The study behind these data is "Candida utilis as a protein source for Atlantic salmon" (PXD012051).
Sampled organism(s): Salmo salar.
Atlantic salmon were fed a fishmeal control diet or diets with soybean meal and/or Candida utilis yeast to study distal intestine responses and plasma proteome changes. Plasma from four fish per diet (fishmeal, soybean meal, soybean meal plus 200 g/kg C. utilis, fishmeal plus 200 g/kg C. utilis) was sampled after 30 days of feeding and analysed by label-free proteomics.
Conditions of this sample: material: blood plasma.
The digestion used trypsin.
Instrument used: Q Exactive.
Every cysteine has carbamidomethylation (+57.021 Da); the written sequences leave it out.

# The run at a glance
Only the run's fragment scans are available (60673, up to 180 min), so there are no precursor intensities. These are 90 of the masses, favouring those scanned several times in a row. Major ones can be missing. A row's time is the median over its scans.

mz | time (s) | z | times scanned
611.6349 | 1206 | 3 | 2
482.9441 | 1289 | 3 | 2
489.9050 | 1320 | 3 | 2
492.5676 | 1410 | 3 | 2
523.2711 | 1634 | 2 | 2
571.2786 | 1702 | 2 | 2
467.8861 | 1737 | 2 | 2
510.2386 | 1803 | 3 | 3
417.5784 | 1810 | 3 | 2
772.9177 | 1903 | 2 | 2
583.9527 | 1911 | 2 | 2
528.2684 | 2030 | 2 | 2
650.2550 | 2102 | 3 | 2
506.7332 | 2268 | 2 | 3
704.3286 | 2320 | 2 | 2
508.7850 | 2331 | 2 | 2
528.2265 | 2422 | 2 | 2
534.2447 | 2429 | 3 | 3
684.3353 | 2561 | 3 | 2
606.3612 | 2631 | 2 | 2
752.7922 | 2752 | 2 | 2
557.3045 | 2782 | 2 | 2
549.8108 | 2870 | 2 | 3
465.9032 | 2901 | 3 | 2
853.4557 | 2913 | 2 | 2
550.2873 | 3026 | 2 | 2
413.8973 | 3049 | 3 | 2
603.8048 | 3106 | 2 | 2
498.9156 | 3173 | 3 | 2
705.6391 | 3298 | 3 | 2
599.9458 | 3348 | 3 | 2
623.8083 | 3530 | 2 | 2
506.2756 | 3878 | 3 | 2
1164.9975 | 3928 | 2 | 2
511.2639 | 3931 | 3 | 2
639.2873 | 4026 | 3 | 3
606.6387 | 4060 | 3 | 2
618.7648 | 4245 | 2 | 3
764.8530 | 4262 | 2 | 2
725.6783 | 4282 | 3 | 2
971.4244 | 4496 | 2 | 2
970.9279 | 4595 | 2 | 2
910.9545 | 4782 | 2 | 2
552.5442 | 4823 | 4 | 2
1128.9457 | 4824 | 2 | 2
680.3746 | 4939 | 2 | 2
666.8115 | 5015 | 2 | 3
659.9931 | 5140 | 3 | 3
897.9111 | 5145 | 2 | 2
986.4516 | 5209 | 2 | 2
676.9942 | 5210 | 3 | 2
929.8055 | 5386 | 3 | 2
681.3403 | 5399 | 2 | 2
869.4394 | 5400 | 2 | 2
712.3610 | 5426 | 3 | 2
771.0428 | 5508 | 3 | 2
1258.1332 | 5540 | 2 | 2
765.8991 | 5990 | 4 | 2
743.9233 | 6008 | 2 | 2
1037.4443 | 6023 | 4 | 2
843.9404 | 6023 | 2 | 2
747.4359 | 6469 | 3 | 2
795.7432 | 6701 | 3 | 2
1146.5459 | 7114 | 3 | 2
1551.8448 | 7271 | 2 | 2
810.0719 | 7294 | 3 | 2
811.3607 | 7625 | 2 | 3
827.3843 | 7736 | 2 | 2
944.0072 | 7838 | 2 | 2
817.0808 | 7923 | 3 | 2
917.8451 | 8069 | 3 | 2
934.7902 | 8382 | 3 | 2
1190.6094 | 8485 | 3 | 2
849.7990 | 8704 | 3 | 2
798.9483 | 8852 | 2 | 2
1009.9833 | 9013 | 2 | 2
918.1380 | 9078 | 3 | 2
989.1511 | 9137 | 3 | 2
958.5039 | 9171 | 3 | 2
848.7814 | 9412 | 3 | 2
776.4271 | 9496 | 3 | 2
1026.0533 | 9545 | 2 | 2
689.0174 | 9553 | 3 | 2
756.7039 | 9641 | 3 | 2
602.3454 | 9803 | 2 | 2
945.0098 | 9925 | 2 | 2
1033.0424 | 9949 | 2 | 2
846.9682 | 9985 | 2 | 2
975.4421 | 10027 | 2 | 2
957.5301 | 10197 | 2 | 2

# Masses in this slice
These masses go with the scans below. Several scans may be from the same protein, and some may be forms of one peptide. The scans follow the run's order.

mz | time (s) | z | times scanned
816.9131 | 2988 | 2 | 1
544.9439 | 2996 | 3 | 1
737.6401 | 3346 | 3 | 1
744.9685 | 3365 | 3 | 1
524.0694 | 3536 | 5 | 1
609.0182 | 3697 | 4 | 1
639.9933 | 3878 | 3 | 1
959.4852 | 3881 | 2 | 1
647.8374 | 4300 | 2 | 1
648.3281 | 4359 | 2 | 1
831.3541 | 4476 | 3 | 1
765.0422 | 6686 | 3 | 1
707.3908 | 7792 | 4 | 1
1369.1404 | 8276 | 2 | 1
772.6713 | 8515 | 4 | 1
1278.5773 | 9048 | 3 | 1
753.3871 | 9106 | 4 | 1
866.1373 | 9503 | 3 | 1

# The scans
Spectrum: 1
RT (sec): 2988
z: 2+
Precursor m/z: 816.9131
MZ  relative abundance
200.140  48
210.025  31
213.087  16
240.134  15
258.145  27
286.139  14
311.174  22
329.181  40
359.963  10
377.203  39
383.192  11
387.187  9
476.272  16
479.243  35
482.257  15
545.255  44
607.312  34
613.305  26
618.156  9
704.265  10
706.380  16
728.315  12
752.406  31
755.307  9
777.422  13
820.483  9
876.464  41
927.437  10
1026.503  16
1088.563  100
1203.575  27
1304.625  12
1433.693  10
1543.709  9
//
Proposed peptide: AKETDPDVAVMVTEK
Estimated probability: 99%
Close rivals: -
From: Mannan-binding lectin serine protease 2 (LOC106597909, A0A1S3QWE3)
Peak identities: 200.140 (b2), 213.087 (int DP), 258.145 (y2-18), 286.139 (int DVA), 311.174 (b3-18), 329.181 (b3), 377.203 (y3), 383.192 (int PDVA), 476.272 (y4), 482.257 (int PDVAV), 545.255 (b5), 607.312 (y5), 706.380 (y6), 777.422 (y7), 927.437 (b9), 1026.503 (b10), 1088.563 (y10), 1203.575 (y11), 1304.625 (y12), 1433.693 (y13)

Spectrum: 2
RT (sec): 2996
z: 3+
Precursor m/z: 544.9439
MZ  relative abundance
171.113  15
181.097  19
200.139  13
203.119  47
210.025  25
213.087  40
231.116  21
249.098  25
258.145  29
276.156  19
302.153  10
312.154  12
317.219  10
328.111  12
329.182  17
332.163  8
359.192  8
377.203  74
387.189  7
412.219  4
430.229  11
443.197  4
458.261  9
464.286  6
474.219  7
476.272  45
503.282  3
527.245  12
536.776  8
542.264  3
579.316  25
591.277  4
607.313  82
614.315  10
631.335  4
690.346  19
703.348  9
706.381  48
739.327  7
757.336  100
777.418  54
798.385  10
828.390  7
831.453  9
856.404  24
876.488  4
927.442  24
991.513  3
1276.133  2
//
Same neutral mass as scan 1, in a different charge state and at about the same time. Recurring here: scan 1's b2, b3, b9, y3, y4, y5, y6 and y7.
Proposed peptide: AKETDPDVAVMVTEK
Estimated probability: 99%
Close rivals: -
From: Mannan-binding lectin serine protease 2 (LOC106597909, A0A1S3QWE3)
Peak identities: 171.113 (int VA), 200.139 (b2), 203.119 (int VM-28), 213.087 (int DP), 231.116 (int VM), 258.145 (y2-18), 276.156 (y2), 302.153 (int AVM), 312.154 (b3-17), 329.182 (b3), 332.163 (int MVT), 359.192 (y3-18), 377.203 (y3), 412.219 (b4-18), 430.229 (b4), 458.261 (y4-18), 474.219 (int KETD), 476.272 (y4), 527.245 (b5-18), 607.313 (y5), 706.381 (y6), 739.327 (b7-18), 757.336 (b7), 777.418 (y7), 856.404 (b8), 876.488 (y8), 927.442 (b9), 991.513 (y9)

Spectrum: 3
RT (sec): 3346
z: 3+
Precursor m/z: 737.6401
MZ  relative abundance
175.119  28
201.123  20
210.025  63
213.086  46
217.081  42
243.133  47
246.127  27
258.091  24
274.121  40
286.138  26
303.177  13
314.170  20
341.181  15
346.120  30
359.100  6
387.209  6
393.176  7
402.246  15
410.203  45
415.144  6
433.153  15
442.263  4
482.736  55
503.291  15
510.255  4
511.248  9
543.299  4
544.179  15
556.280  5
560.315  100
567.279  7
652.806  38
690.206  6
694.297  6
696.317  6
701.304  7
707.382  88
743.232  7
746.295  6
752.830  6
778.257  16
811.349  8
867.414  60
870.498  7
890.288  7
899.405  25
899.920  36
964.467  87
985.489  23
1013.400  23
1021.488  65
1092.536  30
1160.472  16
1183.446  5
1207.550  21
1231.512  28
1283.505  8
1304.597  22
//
Proposed peptide: SEESCNAEPDAGPCFGTVQR
Estimated probability: 99%
Close rivals: -
From: Protein AMBP (LOC100136563, A0A1S3LTS1)
Peak identities: 175.119 (y1), 201.123 (int TV), 213.086 (int PD), 217.081 (b2), 258.091 (int PC), 303.177 (y2), 346.120 (b3), 402.246 (y3), 415.144 (b4-18), 433.153 (b4), 482.736 (y8^2+), 503.291 (y4), 511.248 (y9^2+), 560.315 (y5), 652.806 (y12^2+), 690.206 (b6-17), 707.382 (y6), 867.414 (y7), 890.288 (b8-17), 964.467 (y8), 1021.488 (y9), 1207.550 (y11), 1304.597 (y12)

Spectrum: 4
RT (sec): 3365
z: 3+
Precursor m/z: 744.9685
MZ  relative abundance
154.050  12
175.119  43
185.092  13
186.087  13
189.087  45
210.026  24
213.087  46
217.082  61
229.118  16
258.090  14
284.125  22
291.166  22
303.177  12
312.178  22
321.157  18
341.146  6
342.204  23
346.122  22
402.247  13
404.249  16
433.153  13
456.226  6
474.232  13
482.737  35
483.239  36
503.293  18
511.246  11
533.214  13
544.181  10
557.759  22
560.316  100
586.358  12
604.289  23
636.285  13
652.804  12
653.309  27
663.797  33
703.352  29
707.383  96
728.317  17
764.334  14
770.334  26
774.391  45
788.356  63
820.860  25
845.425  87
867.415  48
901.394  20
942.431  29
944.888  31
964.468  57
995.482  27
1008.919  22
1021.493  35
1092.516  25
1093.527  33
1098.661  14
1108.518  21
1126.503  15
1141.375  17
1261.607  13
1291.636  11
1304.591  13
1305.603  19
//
Relative to scan 3, this peptide measures about 21.99 Da heavier. The peaks in common include scan 3's y6, y7, y8, y8^2+, y9, y9^2+, y12 and y12^2+.
Proposed peptide: SEESCNAEPDAGPCFGTVQR + a sodium ion in place of a proton (+21.982 Da) (site open)
Estimated probability: 90%
Close rivals: -
From: Protein AMBP (LOC100136563, A0A1S3LTS1)
Peak identities: 175.119 (y1), 185.092 (int PD-28), 186.087 (int NA), 189.087 (a2), 213.087 (int PD), 217.082 (b2), 258.090 (int PC), 284.125 (int PDA), 303.177 (y2), 341.146 (int PDAG), 346.122 (b3), 402.247 (y3), 433.153 (b4), 474.232 (y8-17^2+), 482.737 (y8^2+), 483.239 (y8^2+ M+1), 503.293 (y4), 511.246 (y9^2+), 560.316 (y5), 604.289 (y11^2+), 652.804 (y12^2+), 707.383 (y6), 728.317 (y13^2+), 820.860 (y15^2+), 867.415 (y7), 964.468 (y8), 1008.919 (y18^2+), 1021.493 (y9), 1092.516 (y10), 1093.527 (y10 M+1), 1141.375 (b10), 1304.591 (y12), 1305.603 (y12 M+1)

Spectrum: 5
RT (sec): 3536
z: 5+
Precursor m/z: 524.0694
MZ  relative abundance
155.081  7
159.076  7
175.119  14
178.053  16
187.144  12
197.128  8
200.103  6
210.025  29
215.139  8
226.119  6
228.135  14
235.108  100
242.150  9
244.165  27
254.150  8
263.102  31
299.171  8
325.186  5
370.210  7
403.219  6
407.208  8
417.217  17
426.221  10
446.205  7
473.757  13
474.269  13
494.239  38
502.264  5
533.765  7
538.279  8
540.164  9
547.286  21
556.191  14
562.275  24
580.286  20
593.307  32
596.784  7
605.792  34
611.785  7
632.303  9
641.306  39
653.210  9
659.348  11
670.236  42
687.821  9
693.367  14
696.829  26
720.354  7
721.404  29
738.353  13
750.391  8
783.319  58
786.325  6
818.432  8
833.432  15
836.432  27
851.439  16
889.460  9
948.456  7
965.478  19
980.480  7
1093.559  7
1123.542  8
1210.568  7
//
Proposed peptide: HKGDAAIGTLELQASGTEDKVSMTR as its M+1 isotope
Estimated probability: 98%
Close rivals: -
From: Protein AMBP (LOC100136563, A0A1S3LTS1)
Peak identities: 159.076 (int GT), 175.119 (y1), 187.144 (int TL-28), 197.128 (int TL-18), 200.103 (int QA), 215.139 (int TL), 242.150 (int LQ), 407.208 (y3), 417.217 (b9-18^2+), 426.221 (b9^2+), 473.757 (b10-18^2+), 494.239 (y4), 533.765 (y9^2+), 538.279 (b11-18^2+), 547.286 (b11^2+), 562.275 (y10^2+), 580.286 (b6), 593.307 (y5), 596.784 (y11-18^2+), 605.792 (y11^2+), 641.306 (y12^2+), 659.348 (b13-17^2+), 693.367 (b7), 696.829 (y13-17^2+), 721.404 (y6), 750.391 (b8), 833.432 (b9-18), 836.432 (y7), 851.439 (b9), 948.456 (y8-17), 965.478 (y8), 1093.559 (b11), 1123.542 (y10), 1210.568 (y11)

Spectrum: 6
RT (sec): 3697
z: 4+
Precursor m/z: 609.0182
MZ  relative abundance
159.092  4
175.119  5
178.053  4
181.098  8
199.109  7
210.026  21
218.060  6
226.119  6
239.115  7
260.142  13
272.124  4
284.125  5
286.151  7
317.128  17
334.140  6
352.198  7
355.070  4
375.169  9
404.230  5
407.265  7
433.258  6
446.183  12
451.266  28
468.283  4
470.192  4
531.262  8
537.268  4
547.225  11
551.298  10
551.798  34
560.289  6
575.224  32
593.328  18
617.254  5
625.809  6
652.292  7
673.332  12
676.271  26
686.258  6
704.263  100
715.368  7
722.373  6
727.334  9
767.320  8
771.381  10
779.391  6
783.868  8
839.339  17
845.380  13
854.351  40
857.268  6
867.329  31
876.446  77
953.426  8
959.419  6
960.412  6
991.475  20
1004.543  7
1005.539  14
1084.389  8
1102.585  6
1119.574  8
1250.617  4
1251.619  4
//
Proposed peptide: RECEEYCGVMKDPGEGEFLK
Estimated probability: 99%
Close rivals: -
From: Protein AMBP (LOC100136563, A0A1S3LTS1)
Peak identities: 218.060 (int CG), 260.142 (y4-17^2+), 284.125 (int PGE), 286.151 (b2), 317.128 (int CGV), 334.140 (int GEF), 375.169 (int MKD), 407.265 (y3), 446.183 (b3), 470.192 (int PGEGE), 560.289 (y10^2+), 575.224 (b4), 593.328 (y5), 617.254 (int PGEGEF), 625.809 (y11^2+), 676.271 (b17^3+), 686.258 (b5-18), 704.263 (b5), 722.373 (y6), 779.391 (y7), 783.868 (y14^2+), 839.339 (a6), 867.329 (b6), 876.446 (y8), 991.475 (y9), 1084.389 (b8), 1119.574 (y10), 1250.617 (y11), 1251.619 (y11 M+1)

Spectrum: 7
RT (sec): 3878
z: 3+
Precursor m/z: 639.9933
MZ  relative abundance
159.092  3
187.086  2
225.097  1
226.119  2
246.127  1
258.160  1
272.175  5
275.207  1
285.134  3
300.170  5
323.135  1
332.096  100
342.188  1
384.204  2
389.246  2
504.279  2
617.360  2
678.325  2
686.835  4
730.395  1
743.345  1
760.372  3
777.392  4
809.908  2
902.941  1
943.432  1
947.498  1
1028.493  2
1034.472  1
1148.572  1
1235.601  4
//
Proposed peptide: IWVFHSNSGLCLDNKK
Estimated probability: 99%
Close rivals: -
From: Protein AMBP (LOC100136563, A0A1S3LTS1)
Peak identities: 159.092 (immonium W), 272.175 (a2), 275.207 (y2), 300.170 (b2), 342.188 (b5^2+), 384.204 (int VFH), 389.246 (y3), 504.279 (y4), 617.360 (y5), 678.325 (y12-17^2+), 686.835 (y12^2+), 760.372 (y13^2+), 777.392 (y6), 809.908 (y14^2+), 902.941 (y15^2+), 947.498 (y8), 1028.493 (b9), 1148.572 (y10), 1235.601 (y11)

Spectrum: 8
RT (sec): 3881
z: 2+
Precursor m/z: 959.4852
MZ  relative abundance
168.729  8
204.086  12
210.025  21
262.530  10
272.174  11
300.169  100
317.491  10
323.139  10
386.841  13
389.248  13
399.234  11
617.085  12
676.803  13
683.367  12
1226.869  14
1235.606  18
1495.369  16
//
The same neutral mass as scan 7, at another charge and at about the same time. Shared peaks include scan 7's b2, y3 and y11.
Proposed peptide: IWVFHSNSGLCLDNKK
Estimated probability: 90%
Close rivals: -
From: Protein AMBP (LOC100136563, A0A1S3LTS1)
Peak identities: 272.174 (a2), 300.169 (b2), 389.248 (y3), 399.234 (b3), 683.367 (b5), 1235.606 (y11)

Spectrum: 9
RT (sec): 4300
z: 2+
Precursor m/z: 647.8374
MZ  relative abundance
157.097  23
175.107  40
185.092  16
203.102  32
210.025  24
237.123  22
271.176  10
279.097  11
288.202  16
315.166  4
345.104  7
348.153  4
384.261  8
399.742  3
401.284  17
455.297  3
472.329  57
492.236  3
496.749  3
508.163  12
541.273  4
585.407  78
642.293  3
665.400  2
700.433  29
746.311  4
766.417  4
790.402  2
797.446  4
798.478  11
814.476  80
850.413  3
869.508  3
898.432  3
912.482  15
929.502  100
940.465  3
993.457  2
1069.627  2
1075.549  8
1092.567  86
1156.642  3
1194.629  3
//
Proposed peptide: TTYDNDIALIR
Estimated probability: 99%
Close rivals: -
From: Mannan-binding lectin serine protease 2 (LOC106597909, A0A1S3QWE3)
Peak identities: 175.107 (a2), 185.092 (b2-18), 203.102 (b2), 271.176 (y2-17), 279.097 (int YD), 288.202 (y2), 345.104 (int DND), 348.153 (b3-18), 384.261 (y3-17), 401.284 (y3), 455.297 (y4-17), 508.163 (int YDND), 585.407 (y5), 700.433 (y6), 797.446 (y7-17), 814.476 (y7), 912.482 (y8-17), 929.502 (y8), 1092.567 (y9)

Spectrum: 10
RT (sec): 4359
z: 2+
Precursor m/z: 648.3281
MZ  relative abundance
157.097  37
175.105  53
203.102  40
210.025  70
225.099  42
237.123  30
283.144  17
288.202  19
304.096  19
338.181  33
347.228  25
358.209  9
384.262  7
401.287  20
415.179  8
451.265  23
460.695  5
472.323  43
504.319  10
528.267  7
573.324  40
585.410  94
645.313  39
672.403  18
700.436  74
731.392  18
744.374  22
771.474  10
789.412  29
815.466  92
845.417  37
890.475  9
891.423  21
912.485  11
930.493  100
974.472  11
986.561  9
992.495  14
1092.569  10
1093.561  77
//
Compared with scan 9, this peptide measures about 0.98 Da heavier. Shared peaks include scan 9's b2, y2, y3, y5 and y6. Moved by the same mass: that scan's y7 to 815.466, y8 to 930.493, y9 to 1093.561.
Proposed peptide: TTYDN[Deamidated]DIALIR
Estimated probability: 99%
Close rivals: -
From: Mannan-binding lectin serine protease 2 (LOC106597909, A0A1S3QWE3)
Peak identities: 175.105 (a2), 203.102 (b2), 288.202 (y2), 384.262 (y3-17), 401.287 (y3), 472.323 (y4), 585.410 (y5), 700.436 (y6), 815.466 (y7), 912.485 (y8-18), 930.493 (y8), 1093.561 (y9)

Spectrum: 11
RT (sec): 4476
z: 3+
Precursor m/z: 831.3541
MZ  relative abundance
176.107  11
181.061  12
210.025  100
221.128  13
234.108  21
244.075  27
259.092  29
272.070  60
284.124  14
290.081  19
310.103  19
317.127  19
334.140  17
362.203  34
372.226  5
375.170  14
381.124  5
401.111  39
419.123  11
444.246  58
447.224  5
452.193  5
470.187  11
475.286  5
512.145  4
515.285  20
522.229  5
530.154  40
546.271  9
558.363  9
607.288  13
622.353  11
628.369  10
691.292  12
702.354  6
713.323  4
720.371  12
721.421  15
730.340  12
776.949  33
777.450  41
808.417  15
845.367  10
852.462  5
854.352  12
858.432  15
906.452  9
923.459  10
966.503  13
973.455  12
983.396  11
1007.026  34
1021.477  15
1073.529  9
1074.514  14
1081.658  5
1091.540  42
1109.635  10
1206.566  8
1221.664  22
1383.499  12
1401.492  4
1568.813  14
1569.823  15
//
Proposed peptide: ECEEYCGVMKDPGEGEFLKTN
Estimated probability: 90%
Close rivals: -
From: Protein AMBP (LOC100136563, A0A1S3LTS1)
Peak identities: 234.108 (y2), 272.070 (b2-18), 284.124 (int PGE), 290.081 (b2), 317.127 (int CGV), 334.140 (int GEF), 362.203 (y3), 375.170 (int MKD), 381.124 (int YCG), 401.111 (b3-18), 419.123 (b3), 447.224 (int GEFL), 470.187 (int PGEGE), 475.286 (y4), 530.154 (b4-18), 546.271 (y10^2+), 622.353 (y5), 808.417 (y7), 1073.529 (y10-18), 1074.514 (y10-17), 1091.540 (y10), 1206.566 (y11), 1383.499 (b11-18)

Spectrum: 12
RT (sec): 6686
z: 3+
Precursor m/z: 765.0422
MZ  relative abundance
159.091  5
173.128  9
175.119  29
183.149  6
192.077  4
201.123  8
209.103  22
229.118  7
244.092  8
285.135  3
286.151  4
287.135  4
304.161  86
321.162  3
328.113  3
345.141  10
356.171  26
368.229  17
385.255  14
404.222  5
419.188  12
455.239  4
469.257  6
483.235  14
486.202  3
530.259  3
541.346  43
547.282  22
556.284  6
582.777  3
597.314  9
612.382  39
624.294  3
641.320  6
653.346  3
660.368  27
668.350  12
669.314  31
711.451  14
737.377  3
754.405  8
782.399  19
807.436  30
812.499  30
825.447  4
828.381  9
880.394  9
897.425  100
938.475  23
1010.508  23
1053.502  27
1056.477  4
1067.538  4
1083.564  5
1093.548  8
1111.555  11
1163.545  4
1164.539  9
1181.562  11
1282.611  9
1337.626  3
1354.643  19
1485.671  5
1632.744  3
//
Proposed peptide: CLGTHIDQKQYSKWSDAVR as its M+1 isotope
Estimated probability: 25%
Close rivals: CLGTHIDQKQ[Deamidated]YSKWSDAVR [5%]
The extra dalton could be deamidation or an isotope peak.
From: Basement membrane-specific heparan sulfate proteoglycan core protein isoform X1 (LOC106578034, A0ABM3DFY1), if the peptide is right
Peak identities, taking the likeliest candidate: 159.091 (immonium W), 175.119 (y1), 530.259 (y5-17), 547.282 (y5), 556.284 (y9^2+), 582.777 (b10-17^2+), 1053.502 (b9), 1093.548 (y9-18), 1111.555 (y9), 1163.545 (b10-18), 1164.539 (b10-17), 1181.562 (b10)

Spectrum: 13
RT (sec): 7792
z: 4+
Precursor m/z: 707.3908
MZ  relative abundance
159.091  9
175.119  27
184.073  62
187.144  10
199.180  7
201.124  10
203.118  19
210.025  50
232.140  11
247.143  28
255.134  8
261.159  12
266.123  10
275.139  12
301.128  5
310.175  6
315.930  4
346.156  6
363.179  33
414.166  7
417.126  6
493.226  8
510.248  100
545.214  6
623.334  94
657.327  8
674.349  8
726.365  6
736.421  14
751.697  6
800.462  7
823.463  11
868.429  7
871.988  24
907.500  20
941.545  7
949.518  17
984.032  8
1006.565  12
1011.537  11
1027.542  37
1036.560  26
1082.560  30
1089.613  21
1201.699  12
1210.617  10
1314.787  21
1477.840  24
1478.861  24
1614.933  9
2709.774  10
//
Proposed peptide: LTVNRPFLFLIYHQATSSILFMGR as its M+2 isotope
Estimated probability: 99%
Close rivals: -
From: Serpin peptidase inhibitor, clade A (Alpha-1 antiproteinase, antitrypsin), member 10a (serpina10a, A0A1S3MC75)
Peak identities: 175.119 (y1), 187.144 (a2), 201.124 (int TV), 232.140 (y2), 261.159 (int FL), 266.123 (int HQ), 301.128 (int YH), 346.156 (y3-17), 363.179 (y3), 493.226 (y4-17), 510.248 (y4), 623.334 (y5), 674.349 (y12^2+), 736.421 (y6), 823.463 (y7), 871.988 (b14^2+), 907.500 (b15^2+), 941.545 (b8), 949.518 (b16-17^2+), 1011.537 (y9), 1036.560 (b18-17^2+), 1082.560 (y10), 1201.699 (b10), 1210.617 (y11), 1314.787 (b11), 1477.840 (b12), 1614.933 (b13)

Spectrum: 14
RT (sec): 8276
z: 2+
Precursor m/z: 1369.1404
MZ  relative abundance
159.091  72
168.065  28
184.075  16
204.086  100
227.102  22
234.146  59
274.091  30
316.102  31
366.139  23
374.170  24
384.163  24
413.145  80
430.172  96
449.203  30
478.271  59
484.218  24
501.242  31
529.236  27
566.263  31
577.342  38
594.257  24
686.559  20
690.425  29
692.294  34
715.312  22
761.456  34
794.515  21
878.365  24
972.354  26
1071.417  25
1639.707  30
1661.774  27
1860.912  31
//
Proposed peptide: WGADVDAYVVDTNYDEYAIVMLSK
Estimated probability: 90%
Close rivals: -
From: Protein AMBP (LOC100136563, A0A1S3LTS1)
Peak identities: 159.091 (immonium W), 234.146 (y2), 430.172 (b4), 449.203 (int VDAY), 478.271 (y4), 529.236 (b5), 577.342 (y5), 690.425 (y6), 715.312 (b7), 761.456 (y7), 878.365 (b8), 1661.774 (y14)

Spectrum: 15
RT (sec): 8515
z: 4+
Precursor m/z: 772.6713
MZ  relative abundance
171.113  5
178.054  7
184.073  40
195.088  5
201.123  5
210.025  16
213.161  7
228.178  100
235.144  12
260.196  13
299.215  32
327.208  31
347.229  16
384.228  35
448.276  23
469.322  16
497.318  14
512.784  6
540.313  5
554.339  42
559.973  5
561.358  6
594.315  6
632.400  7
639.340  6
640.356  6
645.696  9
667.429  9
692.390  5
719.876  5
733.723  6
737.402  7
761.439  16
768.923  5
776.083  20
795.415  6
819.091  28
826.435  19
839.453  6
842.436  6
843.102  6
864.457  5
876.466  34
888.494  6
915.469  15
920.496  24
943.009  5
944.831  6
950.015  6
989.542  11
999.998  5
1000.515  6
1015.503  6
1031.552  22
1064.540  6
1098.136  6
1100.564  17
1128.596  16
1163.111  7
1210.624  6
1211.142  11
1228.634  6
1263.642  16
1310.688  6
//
Proposed peptide: KEEGVPQFLIVVSGGRSTDDISRPATSLK as its M+1 isotope
Estimated probability: 60%
Close rivals: -
From: Collagen alpha-3(VI) chain isoform X2 (LOC106581666, A0ABM3DNF4), if the peptide is right
Peak identities: 260.196 (y2), 347.229 (y3), 448.276 (y4), 915.469 (b8), 943.009 (b18^2+), 1000.515 (b19^2+)

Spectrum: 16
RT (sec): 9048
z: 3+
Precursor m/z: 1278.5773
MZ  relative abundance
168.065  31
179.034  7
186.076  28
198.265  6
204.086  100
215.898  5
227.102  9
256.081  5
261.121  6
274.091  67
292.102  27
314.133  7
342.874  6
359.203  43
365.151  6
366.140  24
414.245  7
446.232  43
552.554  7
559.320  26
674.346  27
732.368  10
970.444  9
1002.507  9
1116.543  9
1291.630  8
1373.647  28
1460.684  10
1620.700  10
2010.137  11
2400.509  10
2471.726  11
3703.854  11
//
Proposed peptide: DLGWDNWVIYPESFTYVQCSPCNSQLDLSPSR
Estimated probability: 90%
Close rivals: -
From: Dorsalin-1 (LOC106568506, A0A1S3LUZ4)
Peak identities: 314.133 (int PES), 359.203 (y3), 446.232 (y4), 559.320 (y5), 674.346 (y6), 1002.507 (y9), 1116.543 (y10), 1373.647 (y12), 1460.684 (y13), 1620.700 (y14)

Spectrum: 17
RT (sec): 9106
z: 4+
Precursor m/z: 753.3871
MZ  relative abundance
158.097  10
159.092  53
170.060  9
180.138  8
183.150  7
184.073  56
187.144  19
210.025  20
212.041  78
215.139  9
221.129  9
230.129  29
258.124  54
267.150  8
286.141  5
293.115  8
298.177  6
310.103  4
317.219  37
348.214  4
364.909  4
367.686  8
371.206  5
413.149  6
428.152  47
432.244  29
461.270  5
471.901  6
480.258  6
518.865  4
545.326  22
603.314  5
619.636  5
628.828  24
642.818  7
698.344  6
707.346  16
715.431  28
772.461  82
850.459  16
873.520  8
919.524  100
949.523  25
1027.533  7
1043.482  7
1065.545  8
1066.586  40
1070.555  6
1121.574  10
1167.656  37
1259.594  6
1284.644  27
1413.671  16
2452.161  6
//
Proposed peptide: WAITAAHVVDGYEESTLTFFGGLIDGIK
Estimated probability: 99%
Close rivals: -
From: Mannan-binding lectin serine protease 2 (LOC106597909, A0A1S3QWE3)
Peak identities: 159.092 (immonium W), 187.144 (int IT-28), 215.139 (int IT), 230.129 (a2), 258.124 (b2), 286.141 (int IDG), 293.115 (int YE), 317.219 (y3), 371.206 (b3), 432.244 (y4), 545.326 (y5), 642.818 (b12^2+), 698.344 (b13-18^2+), 707.346 (b13^2+), 715.431 (y7), 772.461 (y8), 850.459 (b8), 919.524 (y9), 949.523 (b9), 1066.586 (y10), 1121.574 (b11), 1167.656 (y11), 1284.644 (b12), 1413.671 (b13)

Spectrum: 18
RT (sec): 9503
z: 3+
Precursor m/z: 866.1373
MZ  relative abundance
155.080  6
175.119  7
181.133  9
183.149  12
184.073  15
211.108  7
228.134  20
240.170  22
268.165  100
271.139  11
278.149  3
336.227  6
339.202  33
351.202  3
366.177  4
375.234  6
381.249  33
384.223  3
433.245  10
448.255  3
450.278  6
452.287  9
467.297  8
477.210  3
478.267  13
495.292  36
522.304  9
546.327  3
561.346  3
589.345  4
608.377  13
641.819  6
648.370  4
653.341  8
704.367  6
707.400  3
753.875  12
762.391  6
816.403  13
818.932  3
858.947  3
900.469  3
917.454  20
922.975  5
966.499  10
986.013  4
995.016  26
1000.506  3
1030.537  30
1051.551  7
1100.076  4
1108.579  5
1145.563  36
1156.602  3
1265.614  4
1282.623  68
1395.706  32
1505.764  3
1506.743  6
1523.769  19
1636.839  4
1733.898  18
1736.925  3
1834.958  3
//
Proposed peptide: unknown

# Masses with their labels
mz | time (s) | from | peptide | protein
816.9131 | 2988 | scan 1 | AKETDPDVAVMVTEK | Mannan-binding lectin serine protease 2 (A0A1S3QWE3)
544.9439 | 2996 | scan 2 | AKETDPDVAVMVTEK | Mannan-binding lectin serine protease 2 (A0A1S3QWE3)
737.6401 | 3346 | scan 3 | SEESCNAEPDAGPCFGTVQR | Protein AMBP (A0A1S3LTS1)
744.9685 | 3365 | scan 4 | SEESCNAEPDAGPCFGTVQR + a sodium ion in place of a proton (+21.982 Da) (site open) | Protein AMBP (A0A1S3LTS1)
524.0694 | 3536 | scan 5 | HKGDAAIGTLELQASGTEDKVSMTR as its M+1 isotope | Protein AMBP (A0A1S3LTS1)
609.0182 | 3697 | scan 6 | RECEEYCGVMKDPGEGEFLK | Protein AMBP (A0A1S3LTS1)
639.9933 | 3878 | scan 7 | IWVFHSNSGLCLDNKK | Protein AMBP (A0A1S3LTS1)
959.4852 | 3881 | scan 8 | IWVFHSNSGLCLDNKK | Protein AMBP (A0A1S3LTS1)
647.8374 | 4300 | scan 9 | TTYDNDIALIR | Mannan-binding lectin serine protease 2 (A0A1S3QWE3)
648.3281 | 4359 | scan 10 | TTYDN[Deamidated]DIALIR | Mannan-binding lectin serine protease 2 (A0A1S3QWE3)
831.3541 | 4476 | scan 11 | ECEEYCGVMKDPGEGEFLKTN | Protein AMBP (A0A1S3LTS1)
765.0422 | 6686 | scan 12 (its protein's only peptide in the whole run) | CLGTHIDQKQYSKWSDAVR as its M+1 isotope (only a guess) | Basement membrane-specific heparan sulfate proteoglycan core protein isoform X1 (A0ABM3DFY1), if the peptide is right (rests on one peptide)
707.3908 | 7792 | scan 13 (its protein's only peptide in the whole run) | LTVNRPFLFLIYHQATSSILFMGR as its M+2 isotope | serpina10a (rests on one peptide)
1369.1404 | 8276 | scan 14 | WGADVDAYVVDTNYDEYAIVMLSK | Protein AMBP (A0A1S3LTS1)
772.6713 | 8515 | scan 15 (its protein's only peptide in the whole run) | KEEGVPQFLIVVSGGRSTDDISRPATSLK as its M+1 isotope (uncertain) | Collagen alpha-3(VI) chain isoform X2 (A0ABM3DNF4), if the peptide is right (rests on one peptide)
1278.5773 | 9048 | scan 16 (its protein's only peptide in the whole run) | DLGWDNWVIYPESFTYVQCSPCNSQLDLSPSR | Dorsalin-1 (A0A1S3LUZ4) (rests on one peptide)
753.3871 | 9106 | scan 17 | WAITAAHVVDGYEESTLTFFGGLIDGIK | Mannan-binding lectin serine protease 2 (A0A1S3QWE3)
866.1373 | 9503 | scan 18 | unknown | -

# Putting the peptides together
- Scans 1, 2, 9, 10 and 17: 3 peptides of Mannan-binding lectin serine protease 2 (LOC106597909, A0A1S3QWE3). These scans cover residues 465-507 and 524-534 of its 696 residues.
- Scans 3, 4, 5, 6, 7, 8, 11 and 14: 6 peptides of Protein AMBP (LOC100136563, A0A1S3LTS1). These scans cover residues 58-82, 113-136, 231-250, 306-321 and 335-356 of its 356 residues.